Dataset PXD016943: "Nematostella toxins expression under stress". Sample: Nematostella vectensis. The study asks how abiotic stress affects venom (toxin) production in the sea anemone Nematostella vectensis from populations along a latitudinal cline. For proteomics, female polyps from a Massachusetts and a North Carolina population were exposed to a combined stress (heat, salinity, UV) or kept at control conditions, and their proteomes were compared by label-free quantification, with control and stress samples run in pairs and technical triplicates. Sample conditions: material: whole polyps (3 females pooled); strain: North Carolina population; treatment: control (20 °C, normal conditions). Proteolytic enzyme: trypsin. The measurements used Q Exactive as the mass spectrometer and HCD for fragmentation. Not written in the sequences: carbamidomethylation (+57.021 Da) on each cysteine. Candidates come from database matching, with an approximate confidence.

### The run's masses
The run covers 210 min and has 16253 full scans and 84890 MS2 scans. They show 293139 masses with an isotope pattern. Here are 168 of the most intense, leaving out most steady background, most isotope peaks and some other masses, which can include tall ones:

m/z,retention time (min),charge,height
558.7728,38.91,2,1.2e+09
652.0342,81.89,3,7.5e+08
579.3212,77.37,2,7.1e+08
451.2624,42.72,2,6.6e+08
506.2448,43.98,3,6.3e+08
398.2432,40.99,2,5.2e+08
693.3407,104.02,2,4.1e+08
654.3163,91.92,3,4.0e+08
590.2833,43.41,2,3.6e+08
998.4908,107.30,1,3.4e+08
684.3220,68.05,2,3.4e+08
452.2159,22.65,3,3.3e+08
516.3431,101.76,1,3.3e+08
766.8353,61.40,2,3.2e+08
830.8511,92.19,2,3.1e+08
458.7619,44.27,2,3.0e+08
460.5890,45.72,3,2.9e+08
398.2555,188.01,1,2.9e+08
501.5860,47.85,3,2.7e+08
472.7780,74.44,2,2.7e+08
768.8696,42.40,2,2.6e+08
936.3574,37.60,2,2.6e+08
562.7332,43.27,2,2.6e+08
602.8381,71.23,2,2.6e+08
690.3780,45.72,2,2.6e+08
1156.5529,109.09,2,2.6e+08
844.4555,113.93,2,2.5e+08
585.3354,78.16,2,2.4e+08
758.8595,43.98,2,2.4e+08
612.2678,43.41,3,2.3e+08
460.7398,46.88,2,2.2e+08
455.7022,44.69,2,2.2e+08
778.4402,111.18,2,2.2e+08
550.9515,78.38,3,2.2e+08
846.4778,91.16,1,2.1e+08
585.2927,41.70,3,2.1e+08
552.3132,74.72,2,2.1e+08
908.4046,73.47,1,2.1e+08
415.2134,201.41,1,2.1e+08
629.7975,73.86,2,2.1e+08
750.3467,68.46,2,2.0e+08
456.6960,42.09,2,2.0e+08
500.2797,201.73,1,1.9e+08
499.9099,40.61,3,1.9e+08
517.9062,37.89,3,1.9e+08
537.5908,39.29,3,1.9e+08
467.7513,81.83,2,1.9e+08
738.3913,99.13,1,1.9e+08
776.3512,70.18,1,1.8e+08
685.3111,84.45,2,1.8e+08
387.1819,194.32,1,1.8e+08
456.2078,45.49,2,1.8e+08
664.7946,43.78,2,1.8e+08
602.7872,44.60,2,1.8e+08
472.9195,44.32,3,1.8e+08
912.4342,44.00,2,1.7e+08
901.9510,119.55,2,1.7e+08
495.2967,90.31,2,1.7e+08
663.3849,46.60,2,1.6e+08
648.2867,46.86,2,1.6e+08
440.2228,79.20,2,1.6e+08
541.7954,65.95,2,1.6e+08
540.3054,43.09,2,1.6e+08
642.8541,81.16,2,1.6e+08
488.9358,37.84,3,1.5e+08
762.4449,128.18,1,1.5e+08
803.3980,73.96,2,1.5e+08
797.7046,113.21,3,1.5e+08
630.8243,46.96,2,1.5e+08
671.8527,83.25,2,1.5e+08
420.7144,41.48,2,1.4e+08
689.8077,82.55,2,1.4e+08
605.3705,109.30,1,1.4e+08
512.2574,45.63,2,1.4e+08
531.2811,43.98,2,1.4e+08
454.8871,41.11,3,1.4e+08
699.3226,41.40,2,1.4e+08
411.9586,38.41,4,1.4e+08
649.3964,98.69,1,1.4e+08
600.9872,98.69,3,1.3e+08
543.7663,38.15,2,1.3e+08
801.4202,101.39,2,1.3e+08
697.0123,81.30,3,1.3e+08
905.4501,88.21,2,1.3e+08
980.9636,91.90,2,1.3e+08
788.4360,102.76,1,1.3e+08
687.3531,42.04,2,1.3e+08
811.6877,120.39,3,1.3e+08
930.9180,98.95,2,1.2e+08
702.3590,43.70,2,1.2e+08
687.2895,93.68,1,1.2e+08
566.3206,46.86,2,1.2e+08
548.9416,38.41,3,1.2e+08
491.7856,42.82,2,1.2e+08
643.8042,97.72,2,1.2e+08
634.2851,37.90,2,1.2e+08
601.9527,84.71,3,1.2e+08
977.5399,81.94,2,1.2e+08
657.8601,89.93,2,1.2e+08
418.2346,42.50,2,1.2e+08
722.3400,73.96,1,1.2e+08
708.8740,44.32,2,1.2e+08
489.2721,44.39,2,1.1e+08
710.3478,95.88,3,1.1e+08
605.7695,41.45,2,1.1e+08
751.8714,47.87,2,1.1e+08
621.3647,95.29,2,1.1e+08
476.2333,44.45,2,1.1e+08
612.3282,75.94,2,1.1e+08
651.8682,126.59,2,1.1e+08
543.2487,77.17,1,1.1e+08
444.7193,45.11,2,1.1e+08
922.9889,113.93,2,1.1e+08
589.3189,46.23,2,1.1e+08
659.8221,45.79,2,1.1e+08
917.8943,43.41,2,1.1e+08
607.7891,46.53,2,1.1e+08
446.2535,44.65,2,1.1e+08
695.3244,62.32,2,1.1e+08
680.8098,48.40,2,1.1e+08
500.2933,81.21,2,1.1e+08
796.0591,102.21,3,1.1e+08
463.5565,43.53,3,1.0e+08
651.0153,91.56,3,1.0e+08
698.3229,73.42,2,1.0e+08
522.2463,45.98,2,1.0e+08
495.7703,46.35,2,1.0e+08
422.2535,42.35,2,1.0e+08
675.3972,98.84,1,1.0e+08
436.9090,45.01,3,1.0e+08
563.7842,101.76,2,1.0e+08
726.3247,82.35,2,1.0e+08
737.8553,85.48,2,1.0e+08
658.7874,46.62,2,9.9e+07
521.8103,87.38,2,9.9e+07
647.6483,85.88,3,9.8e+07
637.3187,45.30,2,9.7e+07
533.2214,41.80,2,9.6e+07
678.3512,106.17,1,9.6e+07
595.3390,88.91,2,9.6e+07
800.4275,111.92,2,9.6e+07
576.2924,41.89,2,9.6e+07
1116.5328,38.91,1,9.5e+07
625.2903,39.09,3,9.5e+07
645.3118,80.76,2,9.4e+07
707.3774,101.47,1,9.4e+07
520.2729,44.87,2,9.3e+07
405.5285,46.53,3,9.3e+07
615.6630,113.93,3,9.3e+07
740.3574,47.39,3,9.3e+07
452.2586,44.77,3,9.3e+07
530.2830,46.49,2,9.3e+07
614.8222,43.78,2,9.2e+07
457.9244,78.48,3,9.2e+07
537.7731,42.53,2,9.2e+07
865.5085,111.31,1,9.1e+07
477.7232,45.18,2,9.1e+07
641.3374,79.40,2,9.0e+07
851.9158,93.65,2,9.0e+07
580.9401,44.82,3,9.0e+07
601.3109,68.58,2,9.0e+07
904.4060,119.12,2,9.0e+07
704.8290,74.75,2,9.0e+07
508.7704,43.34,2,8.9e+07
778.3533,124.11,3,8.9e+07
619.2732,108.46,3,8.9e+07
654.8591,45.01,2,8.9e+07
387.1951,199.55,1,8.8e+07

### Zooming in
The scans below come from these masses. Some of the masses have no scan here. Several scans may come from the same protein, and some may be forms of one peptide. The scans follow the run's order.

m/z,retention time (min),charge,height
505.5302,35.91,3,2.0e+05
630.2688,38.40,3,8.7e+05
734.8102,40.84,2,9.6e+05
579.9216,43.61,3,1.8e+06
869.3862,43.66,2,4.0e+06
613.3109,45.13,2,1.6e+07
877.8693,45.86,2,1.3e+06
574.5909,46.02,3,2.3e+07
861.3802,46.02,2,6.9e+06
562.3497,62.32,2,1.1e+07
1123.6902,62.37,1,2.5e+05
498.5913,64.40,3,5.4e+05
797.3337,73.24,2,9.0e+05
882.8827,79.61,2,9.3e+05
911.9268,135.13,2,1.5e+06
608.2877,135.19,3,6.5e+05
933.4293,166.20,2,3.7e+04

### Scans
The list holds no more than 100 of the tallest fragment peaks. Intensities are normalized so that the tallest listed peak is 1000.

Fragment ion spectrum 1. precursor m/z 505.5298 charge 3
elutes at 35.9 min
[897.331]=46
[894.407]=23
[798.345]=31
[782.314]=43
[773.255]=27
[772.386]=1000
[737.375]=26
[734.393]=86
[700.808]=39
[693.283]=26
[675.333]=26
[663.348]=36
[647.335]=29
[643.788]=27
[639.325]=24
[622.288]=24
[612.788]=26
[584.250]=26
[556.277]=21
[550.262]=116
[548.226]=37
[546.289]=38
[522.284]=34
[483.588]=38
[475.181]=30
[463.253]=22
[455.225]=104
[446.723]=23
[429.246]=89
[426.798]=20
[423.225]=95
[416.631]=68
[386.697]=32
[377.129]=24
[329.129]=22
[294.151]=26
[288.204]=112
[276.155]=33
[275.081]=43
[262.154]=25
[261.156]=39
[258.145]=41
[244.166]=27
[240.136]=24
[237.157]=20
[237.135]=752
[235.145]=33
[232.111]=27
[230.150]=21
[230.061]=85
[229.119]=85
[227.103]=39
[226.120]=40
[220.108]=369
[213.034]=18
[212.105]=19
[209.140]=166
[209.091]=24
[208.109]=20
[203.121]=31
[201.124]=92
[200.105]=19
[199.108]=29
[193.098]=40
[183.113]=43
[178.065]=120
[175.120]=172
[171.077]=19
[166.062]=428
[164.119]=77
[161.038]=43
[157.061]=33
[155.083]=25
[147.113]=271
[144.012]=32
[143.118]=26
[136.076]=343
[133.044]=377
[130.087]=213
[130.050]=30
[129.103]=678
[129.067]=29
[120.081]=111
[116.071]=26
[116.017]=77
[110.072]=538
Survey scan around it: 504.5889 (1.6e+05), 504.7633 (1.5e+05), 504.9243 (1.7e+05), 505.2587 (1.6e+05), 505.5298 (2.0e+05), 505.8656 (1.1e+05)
Explained peaks:
147.113: y1
261.156: y2
584.250: y4
798.345: y6
548.226: y8++
416.631: b6++
129.103: y1-H2O
130.087: y1-NH3
133.044: a1
110.072: imm. H
136.076: imm. Y
Best candidate: CCVCHDVCYNK
ID confidence: near certain
From: Phospholipase A2-like central domain-containing protein (NEMVEDRAFT_v1g105508, A7S5K1)

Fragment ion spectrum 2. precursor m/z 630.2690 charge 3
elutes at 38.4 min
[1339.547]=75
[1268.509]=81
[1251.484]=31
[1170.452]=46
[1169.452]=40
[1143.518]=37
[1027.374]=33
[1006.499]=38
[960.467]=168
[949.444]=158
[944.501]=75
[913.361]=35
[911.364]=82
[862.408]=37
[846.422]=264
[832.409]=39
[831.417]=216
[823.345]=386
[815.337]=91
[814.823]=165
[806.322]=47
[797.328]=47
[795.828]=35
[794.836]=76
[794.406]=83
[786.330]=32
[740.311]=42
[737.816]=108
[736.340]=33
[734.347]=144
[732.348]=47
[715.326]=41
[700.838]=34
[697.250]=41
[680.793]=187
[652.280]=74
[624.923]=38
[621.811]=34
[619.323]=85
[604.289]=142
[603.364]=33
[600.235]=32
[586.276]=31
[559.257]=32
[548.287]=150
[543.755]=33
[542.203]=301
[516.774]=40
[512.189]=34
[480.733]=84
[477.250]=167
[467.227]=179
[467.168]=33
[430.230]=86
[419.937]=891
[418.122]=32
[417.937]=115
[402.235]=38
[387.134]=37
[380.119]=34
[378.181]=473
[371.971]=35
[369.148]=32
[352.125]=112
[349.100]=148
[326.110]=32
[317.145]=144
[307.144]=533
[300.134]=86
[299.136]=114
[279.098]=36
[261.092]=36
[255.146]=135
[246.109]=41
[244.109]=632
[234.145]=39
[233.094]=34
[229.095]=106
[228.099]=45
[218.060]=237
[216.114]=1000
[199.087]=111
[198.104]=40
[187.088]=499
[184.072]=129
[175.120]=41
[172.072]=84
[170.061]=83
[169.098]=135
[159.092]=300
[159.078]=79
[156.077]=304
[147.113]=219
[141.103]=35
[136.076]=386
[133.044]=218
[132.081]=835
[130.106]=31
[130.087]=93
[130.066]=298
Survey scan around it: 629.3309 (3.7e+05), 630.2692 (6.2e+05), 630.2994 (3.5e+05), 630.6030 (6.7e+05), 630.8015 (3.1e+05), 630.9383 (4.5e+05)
Explained peaks:
147.113: y1
307.144: y2
378.181: y3
477.250: y4
548.287: y5
619.323: y6
734.347: y7
862.408: y8
949.444: y9
543.755: y10++
1143.518: y11
652.280: y12++
680.793: y13++
737.816: y14++
794.836: y15++
823.345: y16++
244.109: b2
1027.374: b10
130.087: y1-NH3
512.189: b5-NH3
216.114: a2
133.044: imm. C(cam)
159.092: imm. W
Best candidate: GWGNNGCGHSQDAAVACK
ID confidence: near certain
From: SRCR domain-containing protein (NEMVEDRAFT_v1g94840, A7RVH2)

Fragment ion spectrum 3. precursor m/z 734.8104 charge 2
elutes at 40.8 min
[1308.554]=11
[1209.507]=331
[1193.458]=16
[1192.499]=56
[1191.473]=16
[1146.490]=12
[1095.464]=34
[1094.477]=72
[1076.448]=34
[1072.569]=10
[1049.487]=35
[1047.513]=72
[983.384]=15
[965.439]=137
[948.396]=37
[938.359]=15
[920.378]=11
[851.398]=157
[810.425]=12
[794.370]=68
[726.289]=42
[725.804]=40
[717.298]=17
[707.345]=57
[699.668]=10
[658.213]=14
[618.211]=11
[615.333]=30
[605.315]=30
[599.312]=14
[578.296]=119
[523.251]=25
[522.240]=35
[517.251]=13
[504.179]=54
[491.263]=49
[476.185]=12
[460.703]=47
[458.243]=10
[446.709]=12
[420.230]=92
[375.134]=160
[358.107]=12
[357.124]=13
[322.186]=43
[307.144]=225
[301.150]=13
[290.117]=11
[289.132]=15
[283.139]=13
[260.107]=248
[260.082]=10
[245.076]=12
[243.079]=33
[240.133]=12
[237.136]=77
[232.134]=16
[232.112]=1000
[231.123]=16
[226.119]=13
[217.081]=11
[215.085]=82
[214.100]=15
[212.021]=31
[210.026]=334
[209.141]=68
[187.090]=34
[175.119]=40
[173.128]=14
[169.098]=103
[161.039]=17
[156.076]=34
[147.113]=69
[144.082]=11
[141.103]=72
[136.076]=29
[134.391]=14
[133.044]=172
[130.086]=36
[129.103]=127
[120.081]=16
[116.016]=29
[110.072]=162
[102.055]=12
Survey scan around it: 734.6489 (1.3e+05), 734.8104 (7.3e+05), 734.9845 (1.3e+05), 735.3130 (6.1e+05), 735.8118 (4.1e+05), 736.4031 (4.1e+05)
Explained peaks:
147.113: y1
307.144: y2
420.230: y3
491.263: y4
578.296: y5
707.345: y6
794.370: y7
851.398: y8
965.439: y9
1094.477: y10
1209.507: y11
1308.554: y12
260.107: b2
375.134: b3
504.179: b4
618.211: b5
129.103: y1-H2O
130.086: y1-NH3
289.132: y2-H2O
290.117: y2-NH3
948.396: y9-NH3
1076.448: y10-H2O
1191.473: y11-H2O
1192.499: y11-NH3
357.124: b3-H2O
658.213: b6-NH3
133.044: a1
232.112: a2
476.185: a4
725.804: p-H2O++
726.289: p-NH3++
217.081: internal SE
245.076: internal DE
102.055: imm. E
Best candidate: CVDENGSESALCK
ID confidence: near certain
From: Uncharacterized protein (NEMVEDRAFT_v1g208066, A7S7P0)

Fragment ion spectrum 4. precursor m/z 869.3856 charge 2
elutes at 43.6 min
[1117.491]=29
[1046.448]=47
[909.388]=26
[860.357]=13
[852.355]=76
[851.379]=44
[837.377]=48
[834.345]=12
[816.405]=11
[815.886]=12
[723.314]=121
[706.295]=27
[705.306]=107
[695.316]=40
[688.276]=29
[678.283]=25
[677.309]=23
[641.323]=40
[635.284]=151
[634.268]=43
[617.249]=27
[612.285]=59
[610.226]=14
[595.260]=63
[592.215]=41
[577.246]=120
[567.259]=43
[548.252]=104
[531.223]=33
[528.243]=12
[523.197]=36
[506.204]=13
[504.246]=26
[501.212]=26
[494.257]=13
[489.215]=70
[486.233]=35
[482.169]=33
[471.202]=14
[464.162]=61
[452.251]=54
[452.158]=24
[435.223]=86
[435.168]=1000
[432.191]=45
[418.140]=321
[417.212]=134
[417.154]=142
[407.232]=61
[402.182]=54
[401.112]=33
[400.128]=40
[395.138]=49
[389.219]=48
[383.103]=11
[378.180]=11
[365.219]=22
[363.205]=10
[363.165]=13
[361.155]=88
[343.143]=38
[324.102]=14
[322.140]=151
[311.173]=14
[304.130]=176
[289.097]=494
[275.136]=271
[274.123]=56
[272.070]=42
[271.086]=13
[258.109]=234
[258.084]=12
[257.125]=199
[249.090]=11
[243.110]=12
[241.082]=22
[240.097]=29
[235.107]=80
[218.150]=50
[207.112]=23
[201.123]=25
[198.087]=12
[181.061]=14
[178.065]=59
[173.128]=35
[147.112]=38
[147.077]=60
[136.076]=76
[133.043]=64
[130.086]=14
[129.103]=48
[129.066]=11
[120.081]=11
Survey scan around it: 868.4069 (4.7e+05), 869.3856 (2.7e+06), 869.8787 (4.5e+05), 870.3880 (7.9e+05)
Explained peaks:
147.112: y1
218.150: y2
365.219: y3
494.257: y4
909.388: y8
1046.448: y9
1117.491: y10
249.090: b2
501.212: b10++
129.103: y1-H2O
130.086: y1-NH3
201.123: y2-NH3
837.377: p-CH4SO++
860.357: p-H2O++
120.081: imm. F
Best candidate: M(+15.99)TGDSLAHGDQDEFAK
ID confidence: very likely
From: Calponin-homology (CH) domain-containing protein (NEMVEDRAFT_v1g244220, A7SC03)

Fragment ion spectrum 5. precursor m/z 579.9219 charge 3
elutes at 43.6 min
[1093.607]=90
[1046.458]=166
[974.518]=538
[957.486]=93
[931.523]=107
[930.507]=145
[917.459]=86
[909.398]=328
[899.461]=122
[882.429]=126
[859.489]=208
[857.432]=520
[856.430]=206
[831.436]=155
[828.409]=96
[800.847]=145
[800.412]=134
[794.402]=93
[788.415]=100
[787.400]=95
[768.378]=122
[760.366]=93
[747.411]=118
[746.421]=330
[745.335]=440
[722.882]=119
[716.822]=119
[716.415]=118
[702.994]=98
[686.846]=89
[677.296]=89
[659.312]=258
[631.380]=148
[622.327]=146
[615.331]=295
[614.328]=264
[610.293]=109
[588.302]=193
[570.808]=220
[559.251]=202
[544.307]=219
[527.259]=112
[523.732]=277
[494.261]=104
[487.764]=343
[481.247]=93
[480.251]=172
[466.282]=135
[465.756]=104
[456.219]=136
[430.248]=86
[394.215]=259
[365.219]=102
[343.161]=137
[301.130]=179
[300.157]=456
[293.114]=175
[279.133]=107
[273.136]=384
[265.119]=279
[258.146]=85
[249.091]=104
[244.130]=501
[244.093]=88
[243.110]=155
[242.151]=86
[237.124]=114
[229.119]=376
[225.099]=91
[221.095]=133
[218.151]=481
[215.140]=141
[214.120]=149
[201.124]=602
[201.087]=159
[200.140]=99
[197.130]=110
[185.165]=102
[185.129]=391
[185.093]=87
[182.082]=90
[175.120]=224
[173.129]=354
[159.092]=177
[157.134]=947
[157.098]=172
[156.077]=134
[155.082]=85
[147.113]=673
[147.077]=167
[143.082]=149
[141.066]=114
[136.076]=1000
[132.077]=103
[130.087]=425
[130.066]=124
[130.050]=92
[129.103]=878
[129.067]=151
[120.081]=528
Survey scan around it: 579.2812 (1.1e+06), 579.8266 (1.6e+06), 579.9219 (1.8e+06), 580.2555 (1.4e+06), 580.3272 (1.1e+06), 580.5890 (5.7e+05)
Same neutral mass as scan 4, in a different charge state and at about the same time. The peaks in common include that scan's b2, y1, y2, y3, y4, y8 and y9.
Explained peaks:
147.113: y1
218.151: y2
365.219: y3
494.261: y4
909.398: y8
1046.458: y9
523.732: y9++
559.251: y10++
659.312: y12++
716.822: y13++
745.335: y14++
249.091: b2
129.103: y1-H2O
130.087: y1-NH3
200.140: y2-H2O
201.124: y2-NH3
185.093: b2-CH4SO
221.095: a2
120.081: imm. F
Best candidate: M(+15.99)TGDSLAHGDQDEFAK
ID confidence: near certain
From: Calponin-homology (CH) domain-containing protein (NEMVEDRAFT_v1g244220, A7SC03)

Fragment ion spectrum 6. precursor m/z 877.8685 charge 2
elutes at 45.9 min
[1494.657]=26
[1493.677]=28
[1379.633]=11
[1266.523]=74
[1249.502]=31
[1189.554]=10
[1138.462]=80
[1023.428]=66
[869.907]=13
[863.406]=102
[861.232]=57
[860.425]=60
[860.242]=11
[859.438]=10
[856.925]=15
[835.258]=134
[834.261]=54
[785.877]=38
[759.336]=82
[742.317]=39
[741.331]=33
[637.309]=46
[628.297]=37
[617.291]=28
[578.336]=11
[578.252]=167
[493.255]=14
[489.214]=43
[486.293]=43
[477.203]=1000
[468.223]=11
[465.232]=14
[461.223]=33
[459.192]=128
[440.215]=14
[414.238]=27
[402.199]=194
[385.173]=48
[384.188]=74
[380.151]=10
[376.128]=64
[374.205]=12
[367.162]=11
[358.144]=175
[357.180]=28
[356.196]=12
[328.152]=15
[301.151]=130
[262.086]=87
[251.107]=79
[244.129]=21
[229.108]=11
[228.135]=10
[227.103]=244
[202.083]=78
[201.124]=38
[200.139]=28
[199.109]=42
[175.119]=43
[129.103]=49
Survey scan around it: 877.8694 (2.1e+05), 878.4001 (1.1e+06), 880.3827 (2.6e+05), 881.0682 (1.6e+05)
Explained peaks:
175.119: y1
493.255: y4
637.309: y6
863.406: y8
1023.428: y9
1138.462: y10
1266.523: y11
262.086: b2
376.128: b3
489.214: b4
1249.502: y11-NH3
461.223: a4
Best candidate: TCNIQDCPEGSGNFR
ID confidence: near certain
From: PLAC domain-containing protein (NEMVEDRAFT_v1g99266, A7RZX8)

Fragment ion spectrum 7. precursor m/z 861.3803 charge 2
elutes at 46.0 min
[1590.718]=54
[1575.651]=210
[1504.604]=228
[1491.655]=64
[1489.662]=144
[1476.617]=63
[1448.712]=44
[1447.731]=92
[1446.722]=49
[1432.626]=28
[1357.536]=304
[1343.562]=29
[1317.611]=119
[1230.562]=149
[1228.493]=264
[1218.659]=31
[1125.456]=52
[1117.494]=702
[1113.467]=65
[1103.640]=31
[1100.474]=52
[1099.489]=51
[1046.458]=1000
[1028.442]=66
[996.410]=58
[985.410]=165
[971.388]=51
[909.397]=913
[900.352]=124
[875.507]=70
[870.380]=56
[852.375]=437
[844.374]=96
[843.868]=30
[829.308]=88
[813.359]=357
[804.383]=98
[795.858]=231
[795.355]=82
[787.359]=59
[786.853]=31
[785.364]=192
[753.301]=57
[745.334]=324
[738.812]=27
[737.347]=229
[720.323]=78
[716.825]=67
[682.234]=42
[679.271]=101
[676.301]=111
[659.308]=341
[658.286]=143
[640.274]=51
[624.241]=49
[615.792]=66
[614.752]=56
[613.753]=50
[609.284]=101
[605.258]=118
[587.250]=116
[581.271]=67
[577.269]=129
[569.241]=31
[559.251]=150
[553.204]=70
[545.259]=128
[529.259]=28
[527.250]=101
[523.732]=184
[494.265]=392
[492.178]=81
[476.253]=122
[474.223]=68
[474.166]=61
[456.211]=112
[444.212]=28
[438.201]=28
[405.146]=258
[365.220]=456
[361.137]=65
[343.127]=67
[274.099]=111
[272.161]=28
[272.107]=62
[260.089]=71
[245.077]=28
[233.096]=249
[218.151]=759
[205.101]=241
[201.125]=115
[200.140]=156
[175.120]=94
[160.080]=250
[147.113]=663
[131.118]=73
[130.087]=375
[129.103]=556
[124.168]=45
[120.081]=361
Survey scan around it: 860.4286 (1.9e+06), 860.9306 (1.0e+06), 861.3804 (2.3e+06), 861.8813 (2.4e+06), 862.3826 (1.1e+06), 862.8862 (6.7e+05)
Against scan 5, the neutral mass is about 16.00 Da lighter. Recurring here: scan 5's y4, y8, y9, y9++, y10++, y12++, y13++ and y14++. Moved by the same mass: scan 5's b2 to 233.096.
Explained peaks:
147.113: y1
218.151: y2
365.220: y3
494.265: y4
609.284: y5
737.347: y6
852.375: y7
909.397: y8
1046.458: y9
523.732: y9++
1117.494: y10
559.251: y10++
615.792: y11++
1317.611: y12
659.308: y12++
1432.626: y13
716.825: y13++
1489.662: y14
745.334: y14++
1590.718: y15
795.858: y15++
233.096: b2
405.146: b4
492.178: b5
605.258: b6
676.301: b7
813.359: b8
870.380: b9
985.410: b10
1113.467: b11
1228.493: b12
614.752: b12++
1357.536: b13
679.271: b13++
1504.604: b14
1575.651: b15
129.103: y1-H2O
130.087: y1-NH3
200.140: y2-H2O
201.125: y2-NH3
476.253: y4-H2O
720.323: y6-NH3
1028.442: y9-H2O
1099.489: y10-H2O
1100.474: y10-NH3
786.853: y15-H2O++
272.107: b3-H2O
474.166: b5-H2O
587.250: b6-H2O
658.286: b7-H2O
795.355: b8-H2O
205.101: a2
577.269: a6
785.364: a8
1476.617: a14
245.077: internal DE
260.089: internal GDS
272.161: internal SLA
361.137: internal TGDS
120.081: imm. F
Best candidate: MTGDSLAHGDQDEFAK
ID confidence: near certain
From: Calponin-homology (CH) domain-containing protein (NEMVEDRAFT_v1g244220, A7SC03)

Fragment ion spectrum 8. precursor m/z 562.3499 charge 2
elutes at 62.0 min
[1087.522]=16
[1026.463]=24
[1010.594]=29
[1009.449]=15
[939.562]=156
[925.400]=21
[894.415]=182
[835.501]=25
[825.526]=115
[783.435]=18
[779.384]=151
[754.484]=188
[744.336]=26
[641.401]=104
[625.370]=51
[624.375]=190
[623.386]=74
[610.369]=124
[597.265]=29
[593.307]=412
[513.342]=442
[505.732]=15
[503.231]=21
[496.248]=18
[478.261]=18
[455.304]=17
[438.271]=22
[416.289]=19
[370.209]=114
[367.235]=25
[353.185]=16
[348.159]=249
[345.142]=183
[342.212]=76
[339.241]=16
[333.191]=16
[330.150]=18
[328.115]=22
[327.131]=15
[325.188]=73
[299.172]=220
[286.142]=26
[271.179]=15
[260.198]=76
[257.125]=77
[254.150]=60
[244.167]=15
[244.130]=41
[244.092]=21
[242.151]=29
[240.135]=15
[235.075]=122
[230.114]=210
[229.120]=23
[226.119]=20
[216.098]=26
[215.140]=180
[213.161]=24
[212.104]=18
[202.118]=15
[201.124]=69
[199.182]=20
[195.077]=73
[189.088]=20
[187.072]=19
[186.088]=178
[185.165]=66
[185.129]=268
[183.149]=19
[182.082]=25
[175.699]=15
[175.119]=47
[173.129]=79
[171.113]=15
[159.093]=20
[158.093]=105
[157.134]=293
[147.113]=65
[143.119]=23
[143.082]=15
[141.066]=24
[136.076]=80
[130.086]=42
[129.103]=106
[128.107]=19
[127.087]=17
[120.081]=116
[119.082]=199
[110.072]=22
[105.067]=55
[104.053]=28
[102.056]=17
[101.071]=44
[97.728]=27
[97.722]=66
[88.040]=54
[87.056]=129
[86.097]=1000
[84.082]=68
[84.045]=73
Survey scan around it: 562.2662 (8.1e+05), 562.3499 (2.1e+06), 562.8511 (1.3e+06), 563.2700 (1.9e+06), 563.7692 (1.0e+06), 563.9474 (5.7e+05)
Explained peaks:
147.113: y1
260.198: y2
416.289: y4
513.342: y5
641.401: y6
754.484: y7
825.526: y8
939.562: y9
1010.594: y10
185.129: b2
299.172: b3
370.209: b4
129.103: y1-H2O
130.086: y1-NH3
624.375: y6-NH3
353.185: b4-NH3
157.134: a2
271.179: a3
342.212: a4
158.093: internal AN-CO
185.165: internal VI-CO
186.088: internal AN
213.161: internal VI
226.119: internal QP
242.151: internal IQ
254.150: internal PGV
257.125: internal ANA
367.235: internal PGVI
84.045: imm. Q-NH3
84.082: imm. K-NH3
86.097: imm. L/I
87.056: imm. N
101.071: imm. Q
Best candidate: LANAIQPGVIK
ID confidence: near certain
From: Calponin-homology (CH) domain-containing protein (NEMVEDRAFT_v1g244220, A7SC03)

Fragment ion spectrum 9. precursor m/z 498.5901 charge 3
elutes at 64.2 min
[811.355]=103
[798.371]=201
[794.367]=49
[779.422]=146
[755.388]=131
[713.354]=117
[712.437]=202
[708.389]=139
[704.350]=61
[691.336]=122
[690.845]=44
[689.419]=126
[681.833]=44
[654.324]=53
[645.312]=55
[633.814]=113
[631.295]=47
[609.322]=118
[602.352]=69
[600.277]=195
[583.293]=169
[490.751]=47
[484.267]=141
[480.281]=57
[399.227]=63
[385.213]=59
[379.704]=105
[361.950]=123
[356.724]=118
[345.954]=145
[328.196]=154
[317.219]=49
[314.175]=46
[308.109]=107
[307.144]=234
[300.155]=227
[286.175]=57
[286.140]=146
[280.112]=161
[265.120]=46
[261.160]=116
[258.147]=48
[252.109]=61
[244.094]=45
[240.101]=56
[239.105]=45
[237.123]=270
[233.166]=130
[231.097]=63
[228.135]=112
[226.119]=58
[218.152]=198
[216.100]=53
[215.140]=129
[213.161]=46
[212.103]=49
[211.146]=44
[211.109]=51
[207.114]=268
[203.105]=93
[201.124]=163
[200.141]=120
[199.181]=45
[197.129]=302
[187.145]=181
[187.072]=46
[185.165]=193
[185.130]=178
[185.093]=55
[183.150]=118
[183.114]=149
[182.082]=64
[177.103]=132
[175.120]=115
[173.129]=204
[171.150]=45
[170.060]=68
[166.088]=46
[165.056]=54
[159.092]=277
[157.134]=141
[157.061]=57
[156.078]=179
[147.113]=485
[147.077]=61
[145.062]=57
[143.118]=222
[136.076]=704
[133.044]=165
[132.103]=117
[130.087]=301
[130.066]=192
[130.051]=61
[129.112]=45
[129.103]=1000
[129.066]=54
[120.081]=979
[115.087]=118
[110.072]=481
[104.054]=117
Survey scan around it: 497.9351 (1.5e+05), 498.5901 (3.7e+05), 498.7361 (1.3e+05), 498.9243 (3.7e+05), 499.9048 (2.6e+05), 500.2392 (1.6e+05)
Explained peaks:
147.113: y1
218.152: y2
704.350: y6
583.293: y10++
633.814: y11++
690.845: y12++
228.135: b2
129.103: y1-H2O
130.087: y1-NH3
201.124: y2-NH3
681.833: y12-H2O++
211.109: b2-NH3
200.141: a2
120.081: imm. F
Best candidate: LNTEGFKLEDEAK
ID confidence: near certain
From: Uncharacterized protein (NEMVEDRAFT_v1g208066, A7S7P0)

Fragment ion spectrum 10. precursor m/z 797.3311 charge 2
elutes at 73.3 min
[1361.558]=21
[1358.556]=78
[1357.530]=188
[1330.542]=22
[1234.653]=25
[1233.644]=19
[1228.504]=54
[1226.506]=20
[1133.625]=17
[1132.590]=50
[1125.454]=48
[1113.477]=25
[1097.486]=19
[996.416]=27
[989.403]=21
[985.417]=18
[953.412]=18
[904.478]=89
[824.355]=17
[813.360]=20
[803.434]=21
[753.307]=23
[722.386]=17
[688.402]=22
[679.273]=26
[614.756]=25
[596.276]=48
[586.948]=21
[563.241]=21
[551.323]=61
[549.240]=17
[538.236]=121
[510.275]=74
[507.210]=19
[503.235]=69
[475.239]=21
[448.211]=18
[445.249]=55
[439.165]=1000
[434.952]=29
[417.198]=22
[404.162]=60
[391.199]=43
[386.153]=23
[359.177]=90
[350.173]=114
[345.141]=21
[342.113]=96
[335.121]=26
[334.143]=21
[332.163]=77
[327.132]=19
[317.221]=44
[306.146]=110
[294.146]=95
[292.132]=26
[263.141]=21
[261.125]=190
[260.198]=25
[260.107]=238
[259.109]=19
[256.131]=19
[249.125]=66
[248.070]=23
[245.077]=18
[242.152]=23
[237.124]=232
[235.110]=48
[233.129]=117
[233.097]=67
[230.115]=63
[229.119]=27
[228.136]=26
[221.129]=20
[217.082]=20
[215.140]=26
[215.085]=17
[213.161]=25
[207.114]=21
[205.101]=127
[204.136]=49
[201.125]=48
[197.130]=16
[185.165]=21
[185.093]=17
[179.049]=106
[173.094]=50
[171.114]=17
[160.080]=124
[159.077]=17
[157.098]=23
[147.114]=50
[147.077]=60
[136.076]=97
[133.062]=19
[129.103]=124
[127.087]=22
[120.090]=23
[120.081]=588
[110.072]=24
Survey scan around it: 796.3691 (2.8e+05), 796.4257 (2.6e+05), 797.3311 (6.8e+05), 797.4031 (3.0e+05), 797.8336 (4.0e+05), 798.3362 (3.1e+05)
Compared with scan 7, the neutral mass is about 128.10 Da lighter. Shared peaks include that scan's b2, b8, b10, b11, b12, b12++, b13 and b13++. Moved by the same mass: scan 7's y3 to 237.124 (y2 here), y10 to 989.403 (y9 here), y14 to 1361.558 (y13 here).
Explained peaks:
237.124: y2
989.403: y9
1361.558: y13
233.097: b2
813.360: b8
985.417: b10
1113.477: b11
1228.504: b12
614.756: b12++
1357.530: b13
679.273: b13++
215.085: b2-H2O
205.101: a2
110.072: imm. H
120.081: imm. F
Best candidate: MTGDSLAHGDQDEFA
ID confidence: toss-up
From: Calponin-homology (CH) domain-containing protein (NEMVEDRAFT_v1g244220, A7SC03), if the peptide is right

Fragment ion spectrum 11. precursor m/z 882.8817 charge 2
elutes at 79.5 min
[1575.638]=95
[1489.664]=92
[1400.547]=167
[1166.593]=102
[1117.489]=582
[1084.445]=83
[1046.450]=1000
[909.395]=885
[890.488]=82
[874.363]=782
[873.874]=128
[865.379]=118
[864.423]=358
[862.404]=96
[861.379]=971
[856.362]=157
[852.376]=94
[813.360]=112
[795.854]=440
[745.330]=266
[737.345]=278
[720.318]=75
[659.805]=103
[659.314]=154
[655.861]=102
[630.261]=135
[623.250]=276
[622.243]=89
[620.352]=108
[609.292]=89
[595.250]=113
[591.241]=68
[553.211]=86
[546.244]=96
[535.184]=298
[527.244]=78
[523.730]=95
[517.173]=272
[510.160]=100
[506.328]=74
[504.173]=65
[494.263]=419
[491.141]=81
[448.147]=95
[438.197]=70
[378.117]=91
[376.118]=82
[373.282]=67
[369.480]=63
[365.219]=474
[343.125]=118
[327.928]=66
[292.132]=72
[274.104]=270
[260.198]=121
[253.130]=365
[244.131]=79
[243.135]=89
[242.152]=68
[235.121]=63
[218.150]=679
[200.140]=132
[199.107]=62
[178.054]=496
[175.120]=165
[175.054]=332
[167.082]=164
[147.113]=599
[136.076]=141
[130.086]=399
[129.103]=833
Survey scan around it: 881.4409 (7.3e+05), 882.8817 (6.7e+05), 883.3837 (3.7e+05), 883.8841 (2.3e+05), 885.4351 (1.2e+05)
Against scan 7, the neutral mass is about 43.00 Da heavier. Shared peaks include that scan's y8, y9, y9++, y10, y12++, y14, y14++ and y15++. Shifted by that mass: that scan's b4 to 448.147, b5 to 535.184, b8 to 856.362, b13 to 1400.547.
Explained peaks:
147.113: y1
218.150: y2
365.219: y3
494.263: y4
609.292: y5
737.345: y6
852.376: y7
909.395: y8
1046.450: y9
523.730: y9++
1117.489: y10
659.314: y12++
1489.664: y14
745.330: y14++
795.854: y15++
175.054: b1
448.147: b4
535.184: b5
856.362: b8
1400.547: b13
129.103: y1-H2O
130.086: y1-NH3
200.140: y2-H2O
720.318: y6-NH3
517.173: b5-H2O
630.261: b6-H2O
873.874: p-H2O++
874.363: p-NH3++
274.104: internal TGD
Best candidate: (+43.01)-MTGDSLAHGDQDEFAK
ID confidence: very likely
From: Calponin-homology (CH) domain-containing protein (NEMVEDRAFT_v1g244220, A7SC03)

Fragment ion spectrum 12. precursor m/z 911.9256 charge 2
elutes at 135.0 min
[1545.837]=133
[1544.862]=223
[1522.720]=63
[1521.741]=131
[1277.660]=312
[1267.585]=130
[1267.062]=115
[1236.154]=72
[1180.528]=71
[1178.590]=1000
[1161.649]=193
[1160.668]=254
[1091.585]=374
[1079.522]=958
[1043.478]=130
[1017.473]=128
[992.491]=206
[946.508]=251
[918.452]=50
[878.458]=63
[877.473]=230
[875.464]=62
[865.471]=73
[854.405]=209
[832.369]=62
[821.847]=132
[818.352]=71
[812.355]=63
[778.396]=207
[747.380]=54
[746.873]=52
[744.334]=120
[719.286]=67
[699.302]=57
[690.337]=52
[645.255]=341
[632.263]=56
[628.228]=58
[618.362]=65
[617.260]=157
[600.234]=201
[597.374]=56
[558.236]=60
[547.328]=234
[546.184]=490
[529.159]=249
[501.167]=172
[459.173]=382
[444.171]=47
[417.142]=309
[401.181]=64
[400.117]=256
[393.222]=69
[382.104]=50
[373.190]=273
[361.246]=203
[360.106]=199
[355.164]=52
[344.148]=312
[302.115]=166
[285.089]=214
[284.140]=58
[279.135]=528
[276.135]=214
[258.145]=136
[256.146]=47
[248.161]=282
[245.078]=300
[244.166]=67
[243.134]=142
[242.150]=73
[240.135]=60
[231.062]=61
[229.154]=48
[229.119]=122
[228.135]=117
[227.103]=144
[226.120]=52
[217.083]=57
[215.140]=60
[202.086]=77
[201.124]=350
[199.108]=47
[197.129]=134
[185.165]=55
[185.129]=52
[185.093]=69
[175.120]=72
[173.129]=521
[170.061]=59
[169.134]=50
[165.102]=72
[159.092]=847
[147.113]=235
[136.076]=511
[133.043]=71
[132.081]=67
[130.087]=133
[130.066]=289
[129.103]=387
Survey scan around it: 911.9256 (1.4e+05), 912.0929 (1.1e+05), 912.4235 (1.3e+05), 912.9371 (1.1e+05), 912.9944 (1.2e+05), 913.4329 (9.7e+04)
Explained peaks:
147.113: y1
248.161: y2
361.246: y3
547.328: y4
618.362: y5
778.396: y6
992.491: y8
1079.522: y9
1178.590: y10
1277.660: y11
1521.741: y13
302.115: b2
417.142: b3
546.184: b4
645.255: b5
129.103: y1-H2O
130.087: y1-NH3
617.260: a5
344.148: internal DEV
360.106: internal DDE
459.173: internal DDEV
133.043: imm. C(cam)
159.092: imm. W
Best candidate: WDDEVVSDVCAWITK
ID confidence: near certain
From: Calponin-homology (CH) domain-containing protein (NEMVEDRAFT_v1g244220, A7SC03)

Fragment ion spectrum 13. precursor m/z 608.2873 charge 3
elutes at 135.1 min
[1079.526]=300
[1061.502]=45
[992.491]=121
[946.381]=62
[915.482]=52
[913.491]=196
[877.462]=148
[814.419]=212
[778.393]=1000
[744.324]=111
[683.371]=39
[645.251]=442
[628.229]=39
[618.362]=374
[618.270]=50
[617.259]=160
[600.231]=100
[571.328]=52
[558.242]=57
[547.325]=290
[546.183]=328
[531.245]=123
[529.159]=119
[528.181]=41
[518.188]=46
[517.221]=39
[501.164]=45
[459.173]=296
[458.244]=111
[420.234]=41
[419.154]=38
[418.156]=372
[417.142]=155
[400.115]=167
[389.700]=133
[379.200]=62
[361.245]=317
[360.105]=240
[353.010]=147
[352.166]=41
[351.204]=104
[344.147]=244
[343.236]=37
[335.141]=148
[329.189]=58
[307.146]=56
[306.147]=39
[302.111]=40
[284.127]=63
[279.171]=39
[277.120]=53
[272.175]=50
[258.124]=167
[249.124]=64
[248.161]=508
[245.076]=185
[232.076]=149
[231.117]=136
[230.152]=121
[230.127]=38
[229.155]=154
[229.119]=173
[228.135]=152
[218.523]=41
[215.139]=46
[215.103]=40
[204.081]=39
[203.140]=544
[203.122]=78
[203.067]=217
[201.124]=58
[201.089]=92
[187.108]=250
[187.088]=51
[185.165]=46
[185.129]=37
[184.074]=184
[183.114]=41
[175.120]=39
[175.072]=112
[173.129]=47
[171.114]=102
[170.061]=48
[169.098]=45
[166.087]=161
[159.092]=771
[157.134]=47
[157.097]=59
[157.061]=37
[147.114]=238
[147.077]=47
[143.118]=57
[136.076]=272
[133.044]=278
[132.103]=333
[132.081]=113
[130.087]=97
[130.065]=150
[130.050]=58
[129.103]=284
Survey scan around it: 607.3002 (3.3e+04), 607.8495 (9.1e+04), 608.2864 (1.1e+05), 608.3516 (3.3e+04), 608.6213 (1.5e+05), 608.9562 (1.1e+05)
The same neutral mass as scan 12, at another charge and at about the same time. Shared peaks include that scan's y1, y2, y3, y4, y5, y6, y8 and y9.
Explained peaks:
147.114: y1
248.161: y2
361.245: y3
547.325: y4
618.362: y5
778.393: y6
389.700: y6++
877.462: y7
992.491: y8
1079.526: y9
302.111: b2
417.142: b3
546.183: b4
645.251: b5
744.324: b6
946.381: b8
129.103: y1-H2O
130.087: y1-NH3
230.152: y2-H2O
343.236: y3-H2O
1061.502: y9-H2O
518.188: a4
617.259: a5
344.147: internal DEV
360.105: internal DDE
418.156: internal CAW
459.173: internal DDEV
517.221: internal VCAW
133.044: imm. C(cam)
159.092: imm. W
Best candidate: WDDEVVSDVCAWITK
ID confidence: near certain
From: Calponin-homology (CH) domain-containing protein (NEMVEDRAFT_v1g244220, A7SC03)

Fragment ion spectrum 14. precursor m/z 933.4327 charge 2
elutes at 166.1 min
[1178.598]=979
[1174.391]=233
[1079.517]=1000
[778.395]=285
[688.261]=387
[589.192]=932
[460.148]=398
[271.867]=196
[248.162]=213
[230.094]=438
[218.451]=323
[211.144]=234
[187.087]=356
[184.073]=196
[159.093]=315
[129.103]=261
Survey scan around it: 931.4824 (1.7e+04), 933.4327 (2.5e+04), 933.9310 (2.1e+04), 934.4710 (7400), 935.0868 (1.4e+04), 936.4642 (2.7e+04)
Compared with scan 13, the neutral mass is about 43.01 Da heavier. The peaks in common include that scan's y2, y6 and y9. Shifted by that mass: that scan's b3 to 460.148, b4 to 589.192, b5 to 688.261.
Explained peaks:
248.162: y2
778.395: y6
1079.517: y9
1178.598: y10
230.094: b1
460.148: b3
589.192: b4
688.261: b5
129.103: y1-H2O
159.093: imm. W
Best candidate: (+43.01)-WDDEVVSDVCAWITK
ID confidence: very likely
From: Calponin-homology (CH) domain-containing protein (NEMVEDRAFT_v1g244220, A7SC03)

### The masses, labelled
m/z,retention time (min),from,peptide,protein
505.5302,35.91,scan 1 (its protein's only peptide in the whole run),CCVCHDVCYNK,Phospholipase A2-like central domain-containing protein (A7S5K1) (rests on one peptide)
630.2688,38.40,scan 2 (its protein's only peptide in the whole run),GWGNNGCGHSQDAAVACK,SRCR domain-containing protein (A7RVH2) (rests on one peptide)
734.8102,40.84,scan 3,CVDENGSESALCK,Uncharacterized protein (A7S7P0)
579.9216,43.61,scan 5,M(+15.99)TGDSLAHGDQDEFAK,Calponin-homology (CH) domain-containing protein (A7SC03)
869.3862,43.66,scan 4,M(+15.99)TGDSLAHGDQDEFAK,Calponin-homology (CH) domain-containing protein (A7SC03)
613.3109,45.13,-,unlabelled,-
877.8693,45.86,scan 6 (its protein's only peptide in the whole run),TCNIQDCPEGSGNFR,PLAC domain-containing protein (A7RZX8) (rests on one peptide)
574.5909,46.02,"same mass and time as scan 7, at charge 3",MTGDSLAHGDQDEFAK,Calponin-homology (CH) domain-containing protein (A7SC03)
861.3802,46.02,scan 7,MTGDSLAHGDQDEFAK,Calponin-homology (CH) domain-containing protein (A7SC03)
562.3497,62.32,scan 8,LANAIQPGVIK,Calponin-homology (CH) domain-containing protein (A7SC03)
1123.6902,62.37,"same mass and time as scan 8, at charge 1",LANAIQPGVIK,Calponin-homology (CH) domain-containing protein (A7SC03)
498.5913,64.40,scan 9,LNTEGFKLEDEAK,Uncharacterized protein (A7S7P0)
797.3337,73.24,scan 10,MTGDSLAHGDQDEFA (uncertain),"Calponin-homology (CH) domain-containing protein (A7SC03), if the peptide is right"
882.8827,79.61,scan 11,(+43.01)-MTGDSLAHGDQDEFAK,Calponin-homology (CH) domain-containing protein (A7SC03)
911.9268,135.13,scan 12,WDDEVVSDVCAWITK,Calponin-homology (CH) domain-containing protein (A7SC03)
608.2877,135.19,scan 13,WDDEVVSDVCAWITK,Calponin-homology (CH) domain-containing protein (A7SC03)
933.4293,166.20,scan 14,(+43.01)-WDDEVVSDVCAWITK,Calponin-homology (CH) domain-containing protein (A7SC03)

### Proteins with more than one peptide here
- Scans 3 and 9: 2 peptides of Uncharacterized protein (NEMVEDRAFT_v1g208066, A7S7P0). These scans cover residues 161-173 and 204-216 of its 216 residues.
- Scans 4, 5, 7, 8, 11, 12, 13 and 14: 3 peptides of Calponin-homology (CH) domain-containing protein (NEMVEDRAFT_v1g244220, A7SC03). These scans cover residues 19-49 and 60-70 of its 135 residues. Scan 10 may belong here too.